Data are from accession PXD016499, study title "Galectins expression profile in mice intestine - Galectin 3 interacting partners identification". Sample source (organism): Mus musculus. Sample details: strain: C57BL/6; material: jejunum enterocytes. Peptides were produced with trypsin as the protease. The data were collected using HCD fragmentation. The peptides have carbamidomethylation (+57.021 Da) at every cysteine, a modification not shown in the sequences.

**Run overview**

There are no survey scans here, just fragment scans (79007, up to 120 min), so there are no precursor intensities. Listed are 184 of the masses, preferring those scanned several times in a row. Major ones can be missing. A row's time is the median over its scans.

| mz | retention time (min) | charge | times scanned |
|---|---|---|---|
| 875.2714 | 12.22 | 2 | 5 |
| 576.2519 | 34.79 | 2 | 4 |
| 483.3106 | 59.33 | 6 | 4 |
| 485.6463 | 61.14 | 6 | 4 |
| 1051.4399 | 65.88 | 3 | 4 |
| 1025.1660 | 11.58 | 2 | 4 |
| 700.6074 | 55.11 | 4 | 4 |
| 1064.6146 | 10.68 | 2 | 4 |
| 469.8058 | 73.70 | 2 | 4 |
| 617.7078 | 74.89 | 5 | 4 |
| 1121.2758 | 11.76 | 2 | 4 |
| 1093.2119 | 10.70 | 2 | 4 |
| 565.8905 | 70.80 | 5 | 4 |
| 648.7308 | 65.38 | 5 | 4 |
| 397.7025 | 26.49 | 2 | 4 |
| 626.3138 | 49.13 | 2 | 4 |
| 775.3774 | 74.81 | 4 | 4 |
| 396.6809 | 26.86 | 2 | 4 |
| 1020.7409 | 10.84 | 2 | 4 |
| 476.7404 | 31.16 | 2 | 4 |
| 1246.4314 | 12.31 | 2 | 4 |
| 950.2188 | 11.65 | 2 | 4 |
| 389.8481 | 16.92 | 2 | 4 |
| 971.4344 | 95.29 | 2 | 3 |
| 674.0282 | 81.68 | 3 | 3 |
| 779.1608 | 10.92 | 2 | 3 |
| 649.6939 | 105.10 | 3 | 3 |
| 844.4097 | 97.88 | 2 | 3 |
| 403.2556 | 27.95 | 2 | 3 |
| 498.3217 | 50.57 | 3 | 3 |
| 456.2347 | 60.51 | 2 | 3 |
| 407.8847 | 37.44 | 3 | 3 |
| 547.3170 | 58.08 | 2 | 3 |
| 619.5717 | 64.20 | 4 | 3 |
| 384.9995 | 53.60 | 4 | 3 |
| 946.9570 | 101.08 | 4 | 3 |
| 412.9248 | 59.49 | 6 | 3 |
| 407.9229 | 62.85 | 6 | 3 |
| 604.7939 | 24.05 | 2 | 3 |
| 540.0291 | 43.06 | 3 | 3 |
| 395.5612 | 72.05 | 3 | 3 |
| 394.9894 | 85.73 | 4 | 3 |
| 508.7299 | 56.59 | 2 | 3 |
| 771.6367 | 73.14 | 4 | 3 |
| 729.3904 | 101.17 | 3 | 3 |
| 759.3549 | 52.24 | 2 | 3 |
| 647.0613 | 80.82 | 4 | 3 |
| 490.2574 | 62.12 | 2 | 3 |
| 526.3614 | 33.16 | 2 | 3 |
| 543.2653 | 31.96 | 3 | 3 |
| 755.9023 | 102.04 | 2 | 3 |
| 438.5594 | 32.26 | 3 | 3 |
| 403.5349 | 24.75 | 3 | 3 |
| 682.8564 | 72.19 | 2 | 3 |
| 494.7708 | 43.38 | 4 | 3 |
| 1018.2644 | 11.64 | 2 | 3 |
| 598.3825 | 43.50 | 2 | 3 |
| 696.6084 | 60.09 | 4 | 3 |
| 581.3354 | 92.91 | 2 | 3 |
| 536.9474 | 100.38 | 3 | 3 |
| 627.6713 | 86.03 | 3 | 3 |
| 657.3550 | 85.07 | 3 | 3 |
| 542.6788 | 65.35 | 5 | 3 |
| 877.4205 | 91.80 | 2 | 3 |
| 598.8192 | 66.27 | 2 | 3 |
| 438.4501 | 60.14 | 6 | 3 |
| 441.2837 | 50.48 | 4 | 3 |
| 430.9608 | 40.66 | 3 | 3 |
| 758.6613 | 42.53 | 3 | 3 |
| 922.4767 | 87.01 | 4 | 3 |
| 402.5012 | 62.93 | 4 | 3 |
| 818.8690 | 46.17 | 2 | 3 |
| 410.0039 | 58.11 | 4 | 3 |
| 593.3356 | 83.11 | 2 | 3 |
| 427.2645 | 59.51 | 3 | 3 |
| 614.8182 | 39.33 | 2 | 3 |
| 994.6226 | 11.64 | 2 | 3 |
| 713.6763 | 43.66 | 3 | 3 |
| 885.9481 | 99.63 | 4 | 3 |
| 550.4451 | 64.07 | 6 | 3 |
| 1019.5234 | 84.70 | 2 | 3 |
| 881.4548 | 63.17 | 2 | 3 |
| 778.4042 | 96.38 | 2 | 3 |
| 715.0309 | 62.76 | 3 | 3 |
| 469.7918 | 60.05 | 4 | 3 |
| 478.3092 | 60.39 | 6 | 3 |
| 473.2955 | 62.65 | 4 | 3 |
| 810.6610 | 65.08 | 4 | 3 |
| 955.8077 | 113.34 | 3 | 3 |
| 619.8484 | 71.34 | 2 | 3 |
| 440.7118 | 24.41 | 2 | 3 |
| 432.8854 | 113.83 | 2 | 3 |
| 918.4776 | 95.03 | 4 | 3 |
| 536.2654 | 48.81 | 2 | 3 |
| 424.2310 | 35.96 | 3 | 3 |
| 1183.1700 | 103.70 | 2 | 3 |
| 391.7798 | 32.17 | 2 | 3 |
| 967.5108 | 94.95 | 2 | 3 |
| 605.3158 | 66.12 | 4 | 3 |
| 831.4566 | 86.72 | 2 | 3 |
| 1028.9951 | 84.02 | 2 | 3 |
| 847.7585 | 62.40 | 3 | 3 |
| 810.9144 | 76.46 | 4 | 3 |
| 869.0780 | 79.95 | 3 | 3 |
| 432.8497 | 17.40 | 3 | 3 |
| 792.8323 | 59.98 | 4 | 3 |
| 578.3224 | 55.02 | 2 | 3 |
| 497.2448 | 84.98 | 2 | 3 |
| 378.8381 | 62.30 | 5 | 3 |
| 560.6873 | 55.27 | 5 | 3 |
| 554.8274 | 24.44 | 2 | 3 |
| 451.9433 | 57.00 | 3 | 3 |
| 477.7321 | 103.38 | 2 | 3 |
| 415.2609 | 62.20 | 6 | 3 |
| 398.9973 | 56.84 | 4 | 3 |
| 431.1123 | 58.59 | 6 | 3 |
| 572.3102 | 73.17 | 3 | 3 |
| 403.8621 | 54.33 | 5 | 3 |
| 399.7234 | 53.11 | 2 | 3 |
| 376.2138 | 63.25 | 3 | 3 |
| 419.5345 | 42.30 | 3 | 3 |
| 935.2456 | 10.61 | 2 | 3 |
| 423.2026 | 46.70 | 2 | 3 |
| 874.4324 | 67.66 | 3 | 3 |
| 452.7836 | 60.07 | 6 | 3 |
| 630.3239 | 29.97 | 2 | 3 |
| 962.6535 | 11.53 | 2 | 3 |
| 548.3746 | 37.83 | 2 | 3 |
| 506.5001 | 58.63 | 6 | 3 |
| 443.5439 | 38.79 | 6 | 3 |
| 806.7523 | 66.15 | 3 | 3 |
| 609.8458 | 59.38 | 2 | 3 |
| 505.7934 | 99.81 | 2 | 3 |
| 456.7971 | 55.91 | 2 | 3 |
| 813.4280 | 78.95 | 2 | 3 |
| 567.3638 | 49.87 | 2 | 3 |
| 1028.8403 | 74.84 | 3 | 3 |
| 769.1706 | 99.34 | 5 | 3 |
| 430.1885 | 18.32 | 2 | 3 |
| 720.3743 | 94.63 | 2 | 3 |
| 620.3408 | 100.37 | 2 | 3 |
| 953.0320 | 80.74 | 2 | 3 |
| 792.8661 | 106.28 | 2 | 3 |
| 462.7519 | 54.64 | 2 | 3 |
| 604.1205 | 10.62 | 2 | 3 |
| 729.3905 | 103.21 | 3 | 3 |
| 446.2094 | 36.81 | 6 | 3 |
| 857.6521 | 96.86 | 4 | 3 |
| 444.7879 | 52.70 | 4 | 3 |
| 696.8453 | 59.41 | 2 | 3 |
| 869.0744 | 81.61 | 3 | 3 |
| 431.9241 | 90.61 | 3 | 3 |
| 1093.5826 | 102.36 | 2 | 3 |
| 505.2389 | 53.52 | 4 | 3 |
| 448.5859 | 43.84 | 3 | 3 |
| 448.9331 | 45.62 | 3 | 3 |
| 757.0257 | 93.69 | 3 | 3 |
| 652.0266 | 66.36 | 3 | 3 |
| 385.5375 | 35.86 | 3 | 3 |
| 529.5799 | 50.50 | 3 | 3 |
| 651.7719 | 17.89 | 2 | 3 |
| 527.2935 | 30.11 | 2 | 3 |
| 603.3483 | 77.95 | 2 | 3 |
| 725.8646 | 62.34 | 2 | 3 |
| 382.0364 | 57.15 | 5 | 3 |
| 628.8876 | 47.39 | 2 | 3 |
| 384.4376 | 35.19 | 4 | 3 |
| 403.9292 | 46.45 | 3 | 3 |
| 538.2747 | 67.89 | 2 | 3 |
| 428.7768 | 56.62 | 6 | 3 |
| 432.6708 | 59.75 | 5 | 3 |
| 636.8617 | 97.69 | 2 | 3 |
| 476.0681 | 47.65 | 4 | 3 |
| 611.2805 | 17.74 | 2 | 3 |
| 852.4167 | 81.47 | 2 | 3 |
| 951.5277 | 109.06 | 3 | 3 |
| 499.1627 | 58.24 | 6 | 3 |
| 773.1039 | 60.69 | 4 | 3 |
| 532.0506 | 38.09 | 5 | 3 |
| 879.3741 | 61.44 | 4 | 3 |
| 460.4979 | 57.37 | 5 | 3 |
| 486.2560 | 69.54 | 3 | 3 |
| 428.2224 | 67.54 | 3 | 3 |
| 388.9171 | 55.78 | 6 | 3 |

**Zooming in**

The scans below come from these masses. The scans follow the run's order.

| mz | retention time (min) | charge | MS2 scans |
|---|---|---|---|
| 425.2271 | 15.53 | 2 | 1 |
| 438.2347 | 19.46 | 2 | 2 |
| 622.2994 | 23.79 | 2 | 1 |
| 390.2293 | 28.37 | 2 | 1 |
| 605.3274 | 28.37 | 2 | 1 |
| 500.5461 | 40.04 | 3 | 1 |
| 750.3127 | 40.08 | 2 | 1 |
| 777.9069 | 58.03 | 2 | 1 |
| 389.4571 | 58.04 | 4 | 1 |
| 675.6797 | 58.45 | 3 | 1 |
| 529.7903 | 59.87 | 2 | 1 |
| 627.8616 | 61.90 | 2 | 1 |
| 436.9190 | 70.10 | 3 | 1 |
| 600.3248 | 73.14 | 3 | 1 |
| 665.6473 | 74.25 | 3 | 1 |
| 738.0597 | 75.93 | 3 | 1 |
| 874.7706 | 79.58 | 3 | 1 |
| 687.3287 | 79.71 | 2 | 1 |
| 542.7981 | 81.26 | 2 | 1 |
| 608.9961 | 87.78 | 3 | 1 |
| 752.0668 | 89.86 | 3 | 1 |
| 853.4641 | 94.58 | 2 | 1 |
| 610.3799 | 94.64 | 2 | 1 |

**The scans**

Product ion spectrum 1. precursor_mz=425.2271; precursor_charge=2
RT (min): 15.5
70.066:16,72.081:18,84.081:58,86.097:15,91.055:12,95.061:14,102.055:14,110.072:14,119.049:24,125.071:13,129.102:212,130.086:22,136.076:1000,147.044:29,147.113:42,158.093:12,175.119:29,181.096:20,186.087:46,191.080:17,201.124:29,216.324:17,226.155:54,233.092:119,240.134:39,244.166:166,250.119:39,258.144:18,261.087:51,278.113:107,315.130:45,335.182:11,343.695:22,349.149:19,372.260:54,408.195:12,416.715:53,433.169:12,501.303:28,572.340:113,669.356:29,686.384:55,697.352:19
Assignments: 136.076 [imm(Y)] | 129.102 [y(1)-H2O] | 244.166 [y(2)] | 572.340 [y(5)] | 278.113 [b(2)] | 84.081 [imm(K-NH3)] | 686.384 [y(6)] | 372.260 [y(3)] | 226.155 [y(2)-H2O] | 416.715 [parent-NH3 2+] | 261.087 [b(2)-NH3] | 186.087 [NA internal] | 315.130 [NAE internal] | 147.113 [y(1)] | 240.134 [EK-H2O internal] | 250.119 [a(2)] | 669.356 [y(6)-NH3] | 501.303 [y(4)] | 343.695 [y(6) 2+] | 130.086 [y(1)-NH3] | 349.149 [b(3)] | 258.144 [EK internal] | 70.066 [imm(P)] | 102.055 [imm(E)] | 158.093 [NA-CO internal] | 335.182 [y(6)-NH3 2+]
Putative peptide: YNAEKPK, 99%

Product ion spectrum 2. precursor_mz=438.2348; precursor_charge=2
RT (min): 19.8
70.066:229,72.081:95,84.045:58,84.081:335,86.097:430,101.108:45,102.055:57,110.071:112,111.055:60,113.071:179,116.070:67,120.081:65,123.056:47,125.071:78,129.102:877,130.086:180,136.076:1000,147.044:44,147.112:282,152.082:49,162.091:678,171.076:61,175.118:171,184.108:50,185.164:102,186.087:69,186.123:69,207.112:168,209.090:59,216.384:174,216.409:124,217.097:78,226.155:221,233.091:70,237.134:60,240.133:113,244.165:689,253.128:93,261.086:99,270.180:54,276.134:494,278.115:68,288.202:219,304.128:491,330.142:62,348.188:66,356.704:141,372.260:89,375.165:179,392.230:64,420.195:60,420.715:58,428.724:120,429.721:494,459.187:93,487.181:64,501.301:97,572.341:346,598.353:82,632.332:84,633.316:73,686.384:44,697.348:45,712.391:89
Against scan 1, this peptide measures about 26.02 Da heavier. Recurring here: that scan's y(1), y(2), y(3), y(4), y(5) and y(6). Moved by the same mass: scan 1's b(2) to 304.128, b(3) to 375.165.
Assignments: 136.076 [imm(Y)] | 129.102 [y(1)-H2O] | 244.165 [y(2)] | 162.091 [a(1)] | 276.134 [a(2)] | 429.721 [parent-NH3 2+] | 304.128 [b(2)] | 572.341 [y(5)] | 84.081 [imm(K-NH3)] | 147.112 [y(1)] | 70.066 [imm(P)] | 226.155 [y(2)-H2O] | 130.086 [y(1)-NH3] | 375.165 [b(3)] | 501.301 [y(4)] | 372.260 [y(3)] | 186.087 [NA internal] | 487.181 [b(4)-NH3] | 84.045 [imm(E-H2O)] | 102.055 [imm(E)] | 101.108 [imm(K)] | 686.384 [y(6)]
Putative peptide: [Delta:H(2)C(2)]-YNAEKPK, 75%

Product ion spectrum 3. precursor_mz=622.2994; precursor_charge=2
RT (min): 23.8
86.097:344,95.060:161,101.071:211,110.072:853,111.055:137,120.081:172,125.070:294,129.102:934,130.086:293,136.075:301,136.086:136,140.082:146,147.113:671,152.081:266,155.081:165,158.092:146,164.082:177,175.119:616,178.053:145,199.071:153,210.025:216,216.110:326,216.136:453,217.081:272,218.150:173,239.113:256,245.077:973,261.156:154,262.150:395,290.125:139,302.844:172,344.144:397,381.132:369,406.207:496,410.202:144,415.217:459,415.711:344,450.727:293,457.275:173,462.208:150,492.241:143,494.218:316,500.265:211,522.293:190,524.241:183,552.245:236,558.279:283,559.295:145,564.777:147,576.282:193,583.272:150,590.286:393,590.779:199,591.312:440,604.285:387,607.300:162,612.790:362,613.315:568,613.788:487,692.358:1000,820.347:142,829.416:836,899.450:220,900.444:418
Assignments: 692.358 [y(6)] | 245.077 [b(2)] | 110.072 [imm(H)] | 829.416 [y(7)] | 175.119 [y(1)] | 406.207 [y(7)-H2O 2+] | 613.788 [parent-NH3 2+] | 415.217 [y(7) 2+] | 591.312 [y(5)] | 900.444 [y(8)] | 344.144 [b(3)] | 262.150 [y(2)] | 450.727 [y(8) 2+] | 217.081 [a(2)] | 239.113 [HT internal] | 552.245 [b(5)] | 500.265 [y(9) 2+] | 564.777 [y(10) 2+] | 158.092 [y(1)-NH3] | 492.241 [y(4)]
Putative peptide: DEVAHTVTESR, 99%

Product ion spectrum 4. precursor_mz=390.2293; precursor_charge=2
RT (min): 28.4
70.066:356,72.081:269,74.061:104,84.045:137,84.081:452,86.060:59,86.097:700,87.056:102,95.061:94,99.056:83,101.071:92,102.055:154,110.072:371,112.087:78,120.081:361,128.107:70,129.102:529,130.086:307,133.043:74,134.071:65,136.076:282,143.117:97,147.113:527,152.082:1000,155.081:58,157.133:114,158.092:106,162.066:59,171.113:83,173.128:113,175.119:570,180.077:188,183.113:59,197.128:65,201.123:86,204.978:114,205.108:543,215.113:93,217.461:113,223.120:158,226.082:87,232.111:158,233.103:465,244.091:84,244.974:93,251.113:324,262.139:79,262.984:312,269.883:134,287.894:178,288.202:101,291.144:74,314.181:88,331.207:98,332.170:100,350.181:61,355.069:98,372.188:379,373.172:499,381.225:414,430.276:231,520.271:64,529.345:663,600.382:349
Assignments: 152.082 [a(1)] | 529.345 [y(5)] | 175.119 [y(1)] | 233.103 [b(2)-H2O] | 381.225 [parent-H2O 2+] | 110.072 [imm(H)] | 600.382 [y(6)] | 251.113 [b(2)] | 72.081 [imm(V)] | 430.276 [y(4)] | 180.077 [b(1)] | 223.120 [a(2)] | 158.092 [y(1)-NH3] | 332.170 [b(3)-H2O] | 331.207 [y(3)] | 215.113 [y(2)-NH3] | 314.181 [y(3)-NH3] | 112.087 [imm(R-NH3)] | 350.181 [b(3)]
Putative peptide: [Acetyl]-HAVVVGR, 90%

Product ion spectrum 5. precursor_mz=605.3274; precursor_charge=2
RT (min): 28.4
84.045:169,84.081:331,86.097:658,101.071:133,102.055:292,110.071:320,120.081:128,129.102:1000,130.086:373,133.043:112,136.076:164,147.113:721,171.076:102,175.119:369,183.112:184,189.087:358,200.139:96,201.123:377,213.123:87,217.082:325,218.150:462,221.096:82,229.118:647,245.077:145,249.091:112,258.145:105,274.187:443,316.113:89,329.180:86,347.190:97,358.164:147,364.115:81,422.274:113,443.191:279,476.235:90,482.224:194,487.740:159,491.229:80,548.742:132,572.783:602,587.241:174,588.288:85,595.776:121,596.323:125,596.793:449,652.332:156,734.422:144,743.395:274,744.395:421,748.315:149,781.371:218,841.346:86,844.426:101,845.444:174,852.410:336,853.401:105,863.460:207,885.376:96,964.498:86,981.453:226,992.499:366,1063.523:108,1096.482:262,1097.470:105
Assignments: 129.102 [y(1)-H2O] | 147.113 [y(1)] | 86.097 [imm(L/I)] | 218.150 [y(2)] | 201.123 [y(2)-NH3] | 130.086 [y(1)-NH3] | 992.499 [b(8)] | 84.081 [imm(K-NH3)] | 102.055 [imm(E)] | 863.460 [b(7)] | 845.444 [b(7)-H2O] | 84.045 [imm(E-H2O)] | 136.076 [imm(Y)] | 734.422 [b(6)] | 596.323 [parent-H2O 2+] | 1063.523 [b(9)] | 347.190 [y(3)] | 200.139 [y(2)-H2O] | 476.235 [y(4)] | 329.180 [y(3)-H2O]
Putative peptide: RTIYTVEEAK, 90%

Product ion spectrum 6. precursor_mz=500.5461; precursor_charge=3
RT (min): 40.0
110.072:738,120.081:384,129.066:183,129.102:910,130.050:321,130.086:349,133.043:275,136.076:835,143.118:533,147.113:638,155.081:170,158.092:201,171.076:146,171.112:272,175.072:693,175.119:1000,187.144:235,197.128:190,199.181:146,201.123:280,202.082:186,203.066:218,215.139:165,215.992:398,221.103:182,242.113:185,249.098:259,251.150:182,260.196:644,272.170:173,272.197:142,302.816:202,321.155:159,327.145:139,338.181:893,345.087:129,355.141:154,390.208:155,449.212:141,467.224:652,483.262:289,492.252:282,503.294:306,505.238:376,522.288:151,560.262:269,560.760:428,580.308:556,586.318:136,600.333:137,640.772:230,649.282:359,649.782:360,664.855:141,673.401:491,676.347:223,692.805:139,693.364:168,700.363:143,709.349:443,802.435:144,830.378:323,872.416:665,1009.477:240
Assignments: 175.119 [y(1)] | 338.181 [y(2)] | 136.076 [imm(Y)] | 110.072 [imm(H)] | 175.072 [a(2)] | 872.416 [y(6)] | 467.224 [y(3)] | 580.308 [y(4)] | 709.349 [y(5)] | 560.760 [y(8)-NH3 2+] | 505.238 [y(7) 2+] | 649.782 [y(9) 2+ isotope] | 649.282 [y(9) 2+] | 133.043 [imm(C(cam))] | 560.262 [y(8)-H2O 2+] | 1009.477 [y(7)] | 640.772 [y(9)-NH3 2+] | 203.066 [b(2)] | 158.092 [y(1)-NH3] | 321.155 [y(2)-NH3] | 449.212 [y(3)-H2O] | 692.805 [y(10) 2+] | 345.087 [b(3)-H2O]
Putative peptide: DSCQHYEIEYR, 99%

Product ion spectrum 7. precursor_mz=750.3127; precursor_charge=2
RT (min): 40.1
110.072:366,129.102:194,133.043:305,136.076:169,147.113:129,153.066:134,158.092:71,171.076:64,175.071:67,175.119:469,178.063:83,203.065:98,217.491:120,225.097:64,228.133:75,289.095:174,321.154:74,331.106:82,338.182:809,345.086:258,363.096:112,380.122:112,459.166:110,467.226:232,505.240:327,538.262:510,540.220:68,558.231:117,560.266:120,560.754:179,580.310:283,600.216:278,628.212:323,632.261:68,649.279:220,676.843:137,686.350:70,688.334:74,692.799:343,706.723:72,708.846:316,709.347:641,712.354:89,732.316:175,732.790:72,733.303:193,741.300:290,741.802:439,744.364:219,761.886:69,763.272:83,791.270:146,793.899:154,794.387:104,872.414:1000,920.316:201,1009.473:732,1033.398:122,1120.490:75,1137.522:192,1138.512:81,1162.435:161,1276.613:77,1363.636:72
Same neutral mass as scan 6, in a different charge state and at about the same time. Shared peaks include that scan's y(3), y(4), y(5), y(6), y(7), y(7) 2+, y(9) 2+ and y(10) 2+.
Assignments: 872.414 [y(6)] | 338.182 [y(2)] | 1009.473 [y(7)] | 709.347 [y(5)] | 175.119 [y(1)] | 741.802 [parent-NH3 2+] | 110.072 [imm(H)] | 692.799 [y(10) 2+] | 505.240 [y(7) 2+] | 628.212 [b(5)] | 133.043 [imm(C(cam))] | 741.300 [parent-H2O 2+] | 580.310 [y(4)] | 600.216 [a(5)] | 345.086 [b(3)-H2O] | 467.226 [y(3)] | 649.279 [y(9) 2+] | 920.316 [b(7)] | 1137.522 [y(8)] | 560.754 [y(8)-NH3 2+] | 289.095 [CQ internal] | 136.076 [imm(Y)] | 1162.435 [b(9)] | 791.270 [b(6)] | 1033.398 [b(8)] | 560.266 [y(8)-H2O 2+] | 558.231 [QHYE internal] | 363.096 [b(3)] | 203.065 [b(2)] | 1120.490 [y(8)-NH3] | 321.154 [y(2)-NH3] | 158.092 [y(1)-NH3] | 175.071 [a(2)]
Putative peptide: DSCQHYEIEYR, 99%

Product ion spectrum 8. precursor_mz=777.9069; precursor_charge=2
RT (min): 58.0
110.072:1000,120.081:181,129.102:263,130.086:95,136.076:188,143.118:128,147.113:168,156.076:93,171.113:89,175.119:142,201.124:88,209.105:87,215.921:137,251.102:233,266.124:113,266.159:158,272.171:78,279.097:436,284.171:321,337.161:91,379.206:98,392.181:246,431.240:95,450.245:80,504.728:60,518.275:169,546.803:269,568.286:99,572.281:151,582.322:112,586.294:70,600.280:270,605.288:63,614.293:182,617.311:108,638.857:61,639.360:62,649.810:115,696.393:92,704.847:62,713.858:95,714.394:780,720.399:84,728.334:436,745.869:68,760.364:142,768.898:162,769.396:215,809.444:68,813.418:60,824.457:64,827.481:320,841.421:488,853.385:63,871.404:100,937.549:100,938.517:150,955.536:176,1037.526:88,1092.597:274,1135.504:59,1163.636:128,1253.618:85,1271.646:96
Assignments: 110.072 [imm(H)] | 714.394 [y(6)] | 841.421 [b(7)] | 728.334 [b(6)] | 279.097 [b(2)] | 284.171 [y(2)] | 827.481 [y(7)] | 1092.597 [y(9)] | 600.280 [b(5)] | 546.803 [y(9) 2+] | 129.102 [y(1)-H2O] | 392.181 [b(3)] | 251.102 [a(2)] | 769.396 [parent-NH3 2+] | 136.076 [imm(Y)] | 120.081 [imm(F)] | 955.536 [y(8)] | 518.275 [y(4)] | 147.113 [y(1)] | 768.898 [parent-H2O 2+] | 266.159 [y(2)-H2O] | 572.281 [a(5)] | 938.517 [y(8)-NH3] | 1163.636 [y(10)] | 266.124 [HQ internal] | 582.322 [y(10) 2+] | 568.286 [PVSFH internal] | 379.206 [HQI internal] | 1271.646 [b(11)] | 130.086 [y(1)-NH3] | 431.240 [y(3)] | 696.393 [y(6)-H2O] | 337.161 [AHQ internal] | 1037.526 [b(9)] | 209.105 [AH internal] | 1253.618 [b(11)-H2O] | 720.399 [y(12) 2+] | 450.245 [LAHQ internal] | 704.847 [b(12) 2+] | 639.360 [y(11) 2+ isotope] | 638.857 [y(11) 2+]
Putative peptide: DYLAHQIPVSFHK, 99%

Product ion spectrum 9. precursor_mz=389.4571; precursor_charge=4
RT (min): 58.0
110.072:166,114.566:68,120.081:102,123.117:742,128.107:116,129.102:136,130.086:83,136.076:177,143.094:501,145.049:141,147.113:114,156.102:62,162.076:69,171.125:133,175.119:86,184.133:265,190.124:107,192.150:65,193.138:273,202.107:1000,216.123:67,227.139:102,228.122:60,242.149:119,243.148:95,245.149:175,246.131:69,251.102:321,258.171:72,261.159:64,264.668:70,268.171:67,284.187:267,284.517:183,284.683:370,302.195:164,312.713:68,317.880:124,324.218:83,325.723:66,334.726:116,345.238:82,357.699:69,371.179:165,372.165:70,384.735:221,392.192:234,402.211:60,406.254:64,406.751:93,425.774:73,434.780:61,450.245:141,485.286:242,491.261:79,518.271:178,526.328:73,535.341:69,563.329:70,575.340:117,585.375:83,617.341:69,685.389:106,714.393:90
Same neutral mass as scan 8, at another charge and at about the same time. Recurring here: that scan's y(1), y(4) and y(6).
Assignments: 251.102 [a(2)] | 518.271 [y(4)] | 136.076 [imm(Y)] | 110.072 [imm(H)] | 129.102 [y(1)-H2O] | 147.113 [y(1)] | 120.081 [imm(F)] | 714.393 [y(6)] | 130.086 [y(1)-NH3] | 617.341 [y(5)] | 357.699 [y(6) 2+] | 216.123 [y(3) 2+]
Putative peptide: DYLAHQIPVSFHK, 90%

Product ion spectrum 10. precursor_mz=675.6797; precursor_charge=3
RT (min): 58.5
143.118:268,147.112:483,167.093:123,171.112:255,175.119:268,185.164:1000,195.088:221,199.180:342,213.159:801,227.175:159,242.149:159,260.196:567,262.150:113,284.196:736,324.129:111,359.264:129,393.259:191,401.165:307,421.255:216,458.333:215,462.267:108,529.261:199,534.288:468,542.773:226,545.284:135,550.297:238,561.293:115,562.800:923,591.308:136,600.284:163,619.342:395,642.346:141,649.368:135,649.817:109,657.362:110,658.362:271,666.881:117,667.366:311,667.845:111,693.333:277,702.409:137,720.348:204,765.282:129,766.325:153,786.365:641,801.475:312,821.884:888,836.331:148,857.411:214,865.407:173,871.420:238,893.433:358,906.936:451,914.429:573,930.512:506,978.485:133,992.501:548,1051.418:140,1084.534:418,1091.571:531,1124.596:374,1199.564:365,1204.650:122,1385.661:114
Assignments: 185.164 [a(2)] | 821.884 [y(16) 2+] | 213.159 [b(2)] | 284.196 [b(3)] | 786.365 [y(15) 2+] | 914.429 [y(8)] | 906.936 [y(18) 2+] | 1084.534 [y(10)] | 1199.564 [y(11)] | 693.333 [y(13) 2+] | 143.118 [VA-CO internal] | 175.119 [y(1)] | 171.112 [VA internal] | 871.420 [y(17) 2+] | 542.773 [y(10) 2+] | 195.088 [GH internal] | 857.411 [y(7)] | 720.348 [y(6)] | 600.284 [y(11) 2+] | 242.149 [AVA internal] | 591.308 [y(5)] | 167.093 [GH-CO internal] | 1385.661 [y(13)] | 262.150 [y(2)] | 324.129 [GHE internal] | 649.817 [y(12) 2+] | 462.267 [y(4)]
Putative peptide: LVAVAGESVDGLGHEETVSR, 99%

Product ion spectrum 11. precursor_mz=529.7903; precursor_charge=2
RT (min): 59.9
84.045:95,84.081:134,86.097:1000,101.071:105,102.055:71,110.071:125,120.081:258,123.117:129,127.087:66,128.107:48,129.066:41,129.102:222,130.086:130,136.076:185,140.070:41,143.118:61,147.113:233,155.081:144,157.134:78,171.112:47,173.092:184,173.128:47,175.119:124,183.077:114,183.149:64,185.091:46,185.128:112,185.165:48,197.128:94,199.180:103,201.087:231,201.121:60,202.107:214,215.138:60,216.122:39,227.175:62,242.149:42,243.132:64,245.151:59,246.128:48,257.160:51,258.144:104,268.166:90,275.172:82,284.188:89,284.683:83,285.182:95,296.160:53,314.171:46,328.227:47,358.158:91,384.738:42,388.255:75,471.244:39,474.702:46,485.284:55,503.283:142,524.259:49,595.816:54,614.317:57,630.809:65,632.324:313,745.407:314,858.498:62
Assignments: 86.097 [imm(L/I)] | 745.407 [y(6)] | 632.324 [y(5)] | 147.113 [y(1)] | 201.087 [b(2)] | 129.102 [y(1)-H2O] | 173.092 [a(2)] | 503.283 [y(4)] | 84.081 [imm(K-NH3)] | 130.086 [y(1)-NH3] | 183.077 [b(2)-H2O] | 185.128 [AI internal] | 101.071 [imm(Q)] | 258.144 [y(2)-NH3] | 199.180 [IL-CO internal] | 84.045 [imm(E-H2O)] | 358.158 [LED internal] | 275.172 [y(2)] | 157.134 [AI-CO internal] | 388.255 [y(3)] | 102.055 [a(1)] | 243.132 [LE internal] | 858.498 [y(7)] | 227.175 [IL internal] | 215.138 [LE-CO internal] | 614.317 [y(5)-H2O] | 296.160 [b(3)-H2O] | 257.160 [y(2)-H2O] | 314.171 [b(3)] | 242.149 [LQ internal] | 471.244 [ILED internal]
Putative peptide: EAILEDLQK, 99%

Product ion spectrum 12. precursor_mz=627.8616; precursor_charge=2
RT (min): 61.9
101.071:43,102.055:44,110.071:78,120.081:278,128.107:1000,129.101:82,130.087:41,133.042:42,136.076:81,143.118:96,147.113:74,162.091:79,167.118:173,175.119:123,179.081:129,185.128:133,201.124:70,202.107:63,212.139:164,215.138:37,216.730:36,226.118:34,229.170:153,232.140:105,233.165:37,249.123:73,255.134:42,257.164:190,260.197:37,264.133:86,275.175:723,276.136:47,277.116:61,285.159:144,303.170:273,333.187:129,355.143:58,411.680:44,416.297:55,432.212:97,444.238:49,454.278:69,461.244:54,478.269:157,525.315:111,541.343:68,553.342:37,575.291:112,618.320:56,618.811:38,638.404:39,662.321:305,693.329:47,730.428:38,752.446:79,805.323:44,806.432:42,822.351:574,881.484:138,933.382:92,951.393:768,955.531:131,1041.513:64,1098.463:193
Assignments: 257.164 [y(2)-NH3] | 478.269 [y(8) 2+] | 955.531 [y(8)] | 175.119 [y(1)] | 201.124 [b(2)] | 101.071 [imm(Q)] | 730.428 [y(6)]
Putative peptide: ISVPQLQNTVR, 90%

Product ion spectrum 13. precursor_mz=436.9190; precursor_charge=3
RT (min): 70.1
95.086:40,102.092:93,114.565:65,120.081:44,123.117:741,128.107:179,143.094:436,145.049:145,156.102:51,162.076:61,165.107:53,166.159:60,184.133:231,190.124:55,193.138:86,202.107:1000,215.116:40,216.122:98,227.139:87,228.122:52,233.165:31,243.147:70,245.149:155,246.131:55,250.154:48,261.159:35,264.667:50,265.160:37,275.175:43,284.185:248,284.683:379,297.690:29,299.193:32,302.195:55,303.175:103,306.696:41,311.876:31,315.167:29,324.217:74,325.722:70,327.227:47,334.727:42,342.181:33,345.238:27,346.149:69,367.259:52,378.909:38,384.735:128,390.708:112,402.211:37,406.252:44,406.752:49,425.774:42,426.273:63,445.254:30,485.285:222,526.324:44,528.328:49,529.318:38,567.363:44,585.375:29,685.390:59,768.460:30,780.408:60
Assignments: none made
Putative peptide: none found

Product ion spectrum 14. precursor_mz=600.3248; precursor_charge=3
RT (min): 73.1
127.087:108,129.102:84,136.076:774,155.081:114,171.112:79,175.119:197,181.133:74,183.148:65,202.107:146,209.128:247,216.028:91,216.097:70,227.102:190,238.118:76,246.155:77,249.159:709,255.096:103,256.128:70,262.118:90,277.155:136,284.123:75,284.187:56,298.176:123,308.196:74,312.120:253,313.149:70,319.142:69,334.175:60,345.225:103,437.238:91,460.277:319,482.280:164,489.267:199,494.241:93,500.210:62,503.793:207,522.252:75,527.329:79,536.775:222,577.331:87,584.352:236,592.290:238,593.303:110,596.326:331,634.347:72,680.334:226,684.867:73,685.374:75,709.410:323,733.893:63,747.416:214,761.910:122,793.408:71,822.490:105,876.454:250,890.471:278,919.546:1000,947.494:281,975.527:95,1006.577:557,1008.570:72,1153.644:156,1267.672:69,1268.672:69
Assignments: 919.546 [y(8)] | 136.076 [imm(Y)] | 249.159 [a(2)] | 1006.577 [y(9)] | 596.326 [y(5)] | 709.410 [y(6)] | 460.277 [y(8) 2+] | 503.793 [y(9) 2+] | 489.267 [y(13) 3+] | 175.119 [y(1)] | 482.280 [y(4)] | 1153.644 [y(10)] | 277.155 [b(2)] | 298.176 [SPI internal] | 761.910 [y(14) 2+] | 155.081 [GP internal] | 127.087 [GP-CO internal] | 822.490 [y(7)] | 345.225 [y(3)] | 262.118 [NF internal] | 577.331 [y(10) 2+] | 171.112 [VA internal] | 246.155 [y(2)] | 238.118 [GPT-H2O internal] | 685.374 [y(12) 2+ isotope] | 684.867 [y(12) 2+] | 634.347 [y(11) 2+] | 256.128 [GPT internal] | 313.149 [PTN internal] | 216.097 [TN internal] | 334.175 [b(3)]
Putative peptide: LYGPTNFSPIINHVAR, 99%

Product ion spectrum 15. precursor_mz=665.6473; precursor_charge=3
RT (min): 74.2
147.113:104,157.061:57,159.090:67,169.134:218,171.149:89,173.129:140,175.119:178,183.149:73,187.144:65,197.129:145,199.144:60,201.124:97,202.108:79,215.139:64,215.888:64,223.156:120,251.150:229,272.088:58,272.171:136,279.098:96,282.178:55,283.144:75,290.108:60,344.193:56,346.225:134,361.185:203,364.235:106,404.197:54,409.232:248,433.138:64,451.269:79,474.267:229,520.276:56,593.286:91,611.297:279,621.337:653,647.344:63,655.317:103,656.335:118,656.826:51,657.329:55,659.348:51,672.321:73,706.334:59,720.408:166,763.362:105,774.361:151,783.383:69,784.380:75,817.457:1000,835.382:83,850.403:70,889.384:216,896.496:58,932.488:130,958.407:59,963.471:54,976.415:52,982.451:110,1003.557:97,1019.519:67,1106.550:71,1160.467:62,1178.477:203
Assignments: 817.457 [y(7)] | 621.337 [y(5)] | 611.297 [b(5)] | 409.232 [y(7) 2+] | 251.150 [b(2)] | 474.267 [y(4)] | 169.134 [PV-CO internal] | 889.384 [b(7)] | 1178.477 [b(10)] | 361.185 [y(3)] | 175.119 [y(1)] | 720.408 [y(6)] | 774.361 [b(6)] | 197.129 [PV internal] | 173.129 [LS-CO internal] | 346.225 [b(3)-H2O] | 932.488 [y(8)] | 223.156 [a(2)] | 364.235 [b(3)] | 201.124 [LS internal] | 279.098 [YD internal] | 593.286 [b(5)-H2O] | 451.269 [b(4)] | 1106.550 [y(10)] | 1019.519 [y(9)] | 1160.467 [b(10)-H2O] | 958.407 [b(8)-H2O] | 976.415 [b(8)]
Putative peptide: HLLSCYDSSDPVFLGER, 99%

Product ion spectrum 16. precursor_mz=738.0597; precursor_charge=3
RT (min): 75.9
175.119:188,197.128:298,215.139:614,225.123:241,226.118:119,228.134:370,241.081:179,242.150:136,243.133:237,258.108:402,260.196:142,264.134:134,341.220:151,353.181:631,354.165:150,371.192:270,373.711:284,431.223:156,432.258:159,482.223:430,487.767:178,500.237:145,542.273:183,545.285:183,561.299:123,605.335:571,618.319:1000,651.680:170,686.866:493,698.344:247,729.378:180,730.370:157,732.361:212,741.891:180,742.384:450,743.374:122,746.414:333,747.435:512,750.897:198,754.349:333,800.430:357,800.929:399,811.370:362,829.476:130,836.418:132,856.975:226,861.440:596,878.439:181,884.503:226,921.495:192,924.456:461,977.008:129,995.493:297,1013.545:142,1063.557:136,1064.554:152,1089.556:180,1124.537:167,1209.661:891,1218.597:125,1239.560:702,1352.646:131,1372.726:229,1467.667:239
Assignments: 1209.661 [y(10)] | 353.181 [b(3)-H2O] | 215.139 [a(2)] | 605.335 [y(10) 2+] | 747.435 [y(6)] | 686.866 [y(11) 2+] | 742.384 [y(12)-NH3 2+] | 482.223 [b(4)-H2O] | 258.108 [QE internal] | 800.929 [y(13) 2+ isotope] | 228.134 [VQ internal] | 800.430 [y(13) 2+] | 197.128 [PV internal] | 371.192 [b(3)] | 225.123 [b(2)-H2O] | 243.133 [b(2)] | 1372.726 [y(11)] | 884.503 [y(7)] | 856.975 [y(14) 2+] | 750.897 [y(12) 2+] | 921.495 [y(15) 2+] | 741.891 [y(12)-H2O 2+] | 341.220 [LVQ internal] | 354.165 [b(3)-NH3] | 500.237 [b(4)] | 1013.545 [y(8)] | 260.196 [y(2)] | 242.150 [LQ internal] | 977.008 [b(16) 2+]
Putative peptide: ELQELVQYPVEHPDKFLK, 99%

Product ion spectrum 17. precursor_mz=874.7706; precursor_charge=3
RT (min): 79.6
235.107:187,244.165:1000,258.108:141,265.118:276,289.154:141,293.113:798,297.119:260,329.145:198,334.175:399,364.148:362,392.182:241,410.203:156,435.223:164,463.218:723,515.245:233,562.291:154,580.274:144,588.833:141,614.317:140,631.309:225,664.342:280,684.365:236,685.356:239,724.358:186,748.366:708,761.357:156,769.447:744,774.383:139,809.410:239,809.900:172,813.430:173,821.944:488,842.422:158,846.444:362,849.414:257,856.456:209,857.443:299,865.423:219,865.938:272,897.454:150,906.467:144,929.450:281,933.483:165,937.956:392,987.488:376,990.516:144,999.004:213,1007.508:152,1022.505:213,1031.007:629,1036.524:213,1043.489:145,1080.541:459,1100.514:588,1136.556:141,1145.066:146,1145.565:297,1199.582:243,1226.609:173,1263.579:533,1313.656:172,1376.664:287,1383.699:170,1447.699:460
Assignments: 293.113 [YE internal] | 463.218 [b(4)] | 748.366 [y(7)] | 1031.007 [y(20) 2+] | 1100.514 [y(11)] | 1263.579 [y(12)] | 1447.699 [y(14)] | 1080.541 [y(21) 2+] | 334.175 [b(3)] | 937.956 [b(18) 2+] | 987.488 [y(19) 2+] | 364.148 [AYE internal] | 1145.565 [y(22) 2+ isotope] | 1376.664 [y(13)] | 929.450 [b(18)-NH3 2+] | 265.118 [YE-CO internal] | 849.414 [y(8)] | 1199.582 [y(12)-CH4SO] | 392.182 [YEV internal] | 809.410 [y(16) 2+] | 684.365 [y(7)-CH4SO] | 631.309 [b(6)-H2O] | 865.423 [y(17)-NH3 2+] | 999.004 [y(20)-CH4SO 2+] | 1022.505 [y(20)-NH3 2+] | 329.145 [QEA internal] | 235.107 [AY internal] | 724.358 [y(14) 2+] | 1226.609 [y(23) 2+] | 1383.699 [y(14)-CH4SO] | 435.223 [a(4)] | 562.291 [b(5)] | 1145.066 [y(22) 2+] | 1043.489 [y(10)] | 580.274 [y(5)] | 258.108 [QE internal] | 1136.556 [y(22)-NH3 2+]
Putative peptide: VAYEVSVQEAVALYGGHTPAGM[Oxidation]QTK, 99%

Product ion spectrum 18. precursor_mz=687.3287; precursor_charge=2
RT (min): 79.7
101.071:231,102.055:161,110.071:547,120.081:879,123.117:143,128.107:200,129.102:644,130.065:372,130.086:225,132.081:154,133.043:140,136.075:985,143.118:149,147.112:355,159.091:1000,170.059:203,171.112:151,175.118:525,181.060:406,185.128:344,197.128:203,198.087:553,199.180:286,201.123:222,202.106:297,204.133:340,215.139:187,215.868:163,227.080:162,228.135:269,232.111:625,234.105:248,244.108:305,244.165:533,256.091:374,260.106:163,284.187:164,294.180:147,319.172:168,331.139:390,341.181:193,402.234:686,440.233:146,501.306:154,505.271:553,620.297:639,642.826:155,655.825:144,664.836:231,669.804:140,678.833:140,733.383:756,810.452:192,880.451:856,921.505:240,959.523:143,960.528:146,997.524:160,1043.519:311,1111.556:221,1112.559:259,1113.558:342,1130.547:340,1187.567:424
Assignments: 159.091 [imm(W)] | 136.075 [imm(Y)] | 120.081 [imm(F)] | 880.451 [y(8)] | 733.383 [y(7)] | 620.297 [y(6)] | 505.271 [y(5)] | 175.118 [y(1)] | 1187.567 [y(11)] | 331.139 [b(3)] | 1130.547 [y(10)] | 1043.519 [y(9)] | 244.108 [b(2)] | 319.172 [y(3)]
Putative peptide: WGSYFIDSVSGR, 99%

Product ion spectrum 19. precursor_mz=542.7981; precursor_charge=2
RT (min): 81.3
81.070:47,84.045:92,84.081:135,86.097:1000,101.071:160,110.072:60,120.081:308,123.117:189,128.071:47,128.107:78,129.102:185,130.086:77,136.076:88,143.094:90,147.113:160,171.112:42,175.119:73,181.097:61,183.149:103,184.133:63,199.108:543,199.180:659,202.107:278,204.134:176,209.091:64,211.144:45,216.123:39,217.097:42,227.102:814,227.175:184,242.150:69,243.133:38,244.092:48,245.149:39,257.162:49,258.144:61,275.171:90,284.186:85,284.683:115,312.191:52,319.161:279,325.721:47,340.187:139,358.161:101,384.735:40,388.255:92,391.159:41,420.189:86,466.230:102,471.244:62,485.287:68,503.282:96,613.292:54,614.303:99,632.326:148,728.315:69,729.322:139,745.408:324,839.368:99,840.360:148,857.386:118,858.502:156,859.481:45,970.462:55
Relative to scan 11, this peptide measures about 26.02 Da heavier. Recurring here: that scan's y(1), y(2), y(3), y(4), y(5) and y(6). Shifted by that mass: that scan's b(2) to 227.102, b(3) to 340.187.
Assignments: 86.097 [imm(L/I)] | 227.102 [b(2)] | 199.180 [IL-CO internal] | 199.108 [a(2)] | 745.408 [y(6)] | 129.102 [y(1)-H2O] | 227.175 [IL internal] | 101.071 [imm(Q)] | 147.113 [y(1)] | 632.326 [y(5)] | 340.187 [b(3)] | 84.081 [imm(K-NH3)] | 358.161 [LED internal] | 503.282 [y(4)] | 84.045 [imm(E-H2O)] | 388.255 [y(3)] | 275.171 [y(2)] | 130.086 [y(1)-NH3] | 242.150 [LQ internal] | 209.091 [b(2)-H2O] | 471.244 [ILED internal] | 258.144 [y(2)-NH3] | 312.191 [a(3)] | 257.162 [y(2)-H2O] | 128.071 [a(1)] | 243.133 [LE internal]
Putative peptide: [Delta:H(2)C(2)]-EAILEDLQK, 85%

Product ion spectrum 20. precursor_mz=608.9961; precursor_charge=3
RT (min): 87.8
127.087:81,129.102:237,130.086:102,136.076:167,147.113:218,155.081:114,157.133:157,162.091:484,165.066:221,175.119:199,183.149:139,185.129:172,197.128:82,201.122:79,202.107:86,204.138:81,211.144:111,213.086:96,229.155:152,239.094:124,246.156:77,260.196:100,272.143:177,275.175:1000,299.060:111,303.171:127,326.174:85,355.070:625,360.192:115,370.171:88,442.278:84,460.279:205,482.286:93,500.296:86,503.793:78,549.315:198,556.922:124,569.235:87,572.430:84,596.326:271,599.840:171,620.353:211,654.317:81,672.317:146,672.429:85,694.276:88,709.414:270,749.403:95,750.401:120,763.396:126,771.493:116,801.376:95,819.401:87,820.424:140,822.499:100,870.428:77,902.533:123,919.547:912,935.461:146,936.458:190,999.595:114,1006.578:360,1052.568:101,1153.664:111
Relative to scan 14, this peptide measures about 26.01 Da heavier. Shared peaks include that scan's y(5), y(6), y(7), y(8), y(8) 2+, y(9), y(9) 2+ and y(10). Moved by the same mass: scan 14's b(2) to 303.171, b(3) to 360.192.
Assignments: 275.175 [a(2)] | 919.547 [y(8)] | 1006.578 [y(9)] | 596.326 [y(5)] | 709.414 [y(6)] | 460.279 [y(8) 2+] | 175.119 [y(1)] | 136.076 [imm(Y)] | 303.171 [b(2)] | 902.533 [y(8)-NH3] | 360.192 [b(3)] | 1153.664 [y(10)] | 822.499 [y(7)] | 482.286 [y(4)] | 370.171 [GPTN internal] | 819.401 [b(7)] | 654.317 [b(6)-H2O] | 503.793 [y(9) 2+] | 246.156 [y(2)]
Putative peptide: [Delta:H(2)C(2)]-LYGPTNFSPIINHVAR, 85%

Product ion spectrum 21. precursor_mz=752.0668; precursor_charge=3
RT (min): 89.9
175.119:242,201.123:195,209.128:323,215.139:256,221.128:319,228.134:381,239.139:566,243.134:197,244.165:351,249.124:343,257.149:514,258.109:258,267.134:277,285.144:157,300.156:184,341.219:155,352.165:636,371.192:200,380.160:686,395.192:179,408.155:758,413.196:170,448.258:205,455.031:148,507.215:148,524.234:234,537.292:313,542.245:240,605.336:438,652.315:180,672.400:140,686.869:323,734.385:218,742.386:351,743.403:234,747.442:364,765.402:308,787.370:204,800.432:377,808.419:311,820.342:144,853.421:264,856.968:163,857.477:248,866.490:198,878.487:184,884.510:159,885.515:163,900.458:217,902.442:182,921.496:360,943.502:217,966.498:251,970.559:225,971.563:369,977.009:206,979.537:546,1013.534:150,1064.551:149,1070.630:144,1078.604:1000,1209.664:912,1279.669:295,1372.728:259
Relative to scan 16, the neutral mass is about 42.02 Da heavier. The peaks in common include that scan's y(8), y(10), y(10) 2+, y(11), y(11) 2+, y(13) 2+, y(14) 2+ and y(15) 2+.
Assignments: 1209.664 [y(10)] | 257.149 [a(2)] | 605.336 [y(10) 2+] | 800.432 [y(13) 2+] | 747.442 [y(6)] | 921.496 [y(15) 2+] | 742.386 [y(12)-NH3 2+] | 686.869 [y(11) 2+] | 267.134 [b(2)-H2O] | 1372.728 [y(11)] | 542.245 [b(4)] | 524.234 [b(4)-H2O] | 977.009 [y(16)-NH3 2+] | 371.192 [LQE internal] | 866.490 [y(7)-H2O] | 395.192 [b(3)-H2O] | 885.515 [y(7) isotope] | 856.968 [y(14) 2+] | 884.510 [y(7)] | 285.144 [b(2)] | 341.219 [LVQ internal] | 1013.534 [y(8)]
Putative peptide: [Acetyl]-ELQELVQYPVEHPDKFLK, 55%

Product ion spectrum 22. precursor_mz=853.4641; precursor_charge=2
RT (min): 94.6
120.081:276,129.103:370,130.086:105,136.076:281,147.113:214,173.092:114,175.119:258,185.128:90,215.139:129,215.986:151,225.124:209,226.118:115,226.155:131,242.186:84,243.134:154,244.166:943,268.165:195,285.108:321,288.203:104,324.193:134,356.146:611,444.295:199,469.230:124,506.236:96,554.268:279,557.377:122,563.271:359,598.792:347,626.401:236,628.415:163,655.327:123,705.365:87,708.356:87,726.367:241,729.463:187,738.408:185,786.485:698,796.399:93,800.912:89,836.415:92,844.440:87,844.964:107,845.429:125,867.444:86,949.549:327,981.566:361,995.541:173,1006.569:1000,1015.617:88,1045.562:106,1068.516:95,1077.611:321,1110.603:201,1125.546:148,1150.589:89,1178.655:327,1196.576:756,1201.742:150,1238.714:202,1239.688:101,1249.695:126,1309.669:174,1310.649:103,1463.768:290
Assignments: 1006.569 [y(10)] | 786.485 [y(8)] | 1178.655 [y(12)] | 949.549 [y(9)] | 1077.611 [y(11)] | 136.076 [imm(Y)] | 175.119 [y(1)] | 444.295 [y(4)] | 729.463 [y(7)] | 628.415 [y(6)] | 1249.695 [y(13)] | 557.377 [y(5)] | 288.203 [y(2)]
Putative peptide: NTGALATAGYGTALGVIR, 99%

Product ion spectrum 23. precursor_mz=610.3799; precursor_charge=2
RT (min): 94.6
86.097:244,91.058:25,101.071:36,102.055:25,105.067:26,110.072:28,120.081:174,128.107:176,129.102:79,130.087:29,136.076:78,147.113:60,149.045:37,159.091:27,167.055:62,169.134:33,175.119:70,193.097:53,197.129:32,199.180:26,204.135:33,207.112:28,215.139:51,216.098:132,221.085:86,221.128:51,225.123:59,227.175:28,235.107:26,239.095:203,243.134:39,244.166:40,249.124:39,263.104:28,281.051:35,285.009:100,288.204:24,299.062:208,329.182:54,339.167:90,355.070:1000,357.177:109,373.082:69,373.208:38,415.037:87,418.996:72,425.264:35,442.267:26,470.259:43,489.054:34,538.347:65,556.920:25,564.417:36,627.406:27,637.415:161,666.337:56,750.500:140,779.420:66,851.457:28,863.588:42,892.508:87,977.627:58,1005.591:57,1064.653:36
Assignments: 86.097 [imm(L/I)] | 128.107 [a(1)] | 637.415 [y(5)] | 750.500 [y(6)] | 357.177 [b(3)] | 339.167 [b(3)-H2O] | 175.119 [y(1)] | 538.347 [y(4)] | 225.123 [b(2)-H2O] | 977.627 [y(8)] | 329.182 [a(3)] | 215.139 [a(2)] | 470.259 [b(4)] | 863.588 [y(7)] | 243.134 [b(2)] | 1064.653 [y(9)] | 425.264 [y(3)] | 110.072 [imm(H)] | 442.267 [a(4)] | 288.204 [y(2)]
Putative peptide: [Acetyl]-ISNLIVLHLR, 90%

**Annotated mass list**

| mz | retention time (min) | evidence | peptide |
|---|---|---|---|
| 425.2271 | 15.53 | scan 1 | YNAEKPK |
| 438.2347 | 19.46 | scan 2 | [Delta:H(2)C(2)]-YNAEKPK (uncertain) |
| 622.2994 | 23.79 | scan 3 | DEVAHTVTESR |
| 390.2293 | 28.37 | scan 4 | [Acetyl]-HAVVVGR |
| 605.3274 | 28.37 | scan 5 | RTIYTVEEAK |
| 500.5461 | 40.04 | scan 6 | DSCQHYEIEYR |
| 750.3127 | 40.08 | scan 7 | DSCQHYEIEYR |
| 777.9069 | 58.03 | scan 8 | DYLAHQIPVSFHK |
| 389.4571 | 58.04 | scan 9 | DYLAHQIPVSFHK |
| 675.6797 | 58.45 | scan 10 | LVAVAGESVDGLGHEETVSR |
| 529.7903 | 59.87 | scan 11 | EAILEDLQK |
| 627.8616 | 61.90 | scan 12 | ISVPQLQNTVR |
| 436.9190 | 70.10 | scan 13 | not assigned |
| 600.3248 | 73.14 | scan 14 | LYGPTNFSPIINHVAR |
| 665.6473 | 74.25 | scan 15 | HLLSCYDSSDPVFLGER |
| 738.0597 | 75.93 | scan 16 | ELQELVQYPVEHPDKFLK |
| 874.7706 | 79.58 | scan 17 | VAYEVSVQEAVALYGGHTPAGM[Oxidation]QTK |
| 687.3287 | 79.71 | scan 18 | WGSYFIDSVSGR |
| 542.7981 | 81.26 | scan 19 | [Delta:H(2)C(2)]-EAILEDLQK |
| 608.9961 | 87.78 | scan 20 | [Delta:H(2)C(2)]-LYGPTNFSPIINHVAR |
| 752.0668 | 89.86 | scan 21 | [Acetyl]-ELQELVQYPVEHPDKFLK (uncertain) |
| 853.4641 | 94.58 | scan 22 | NTGALATAGYGTALGVIR |
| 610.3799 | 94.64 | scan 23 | [Acetyl]-ISNLIVLHLR |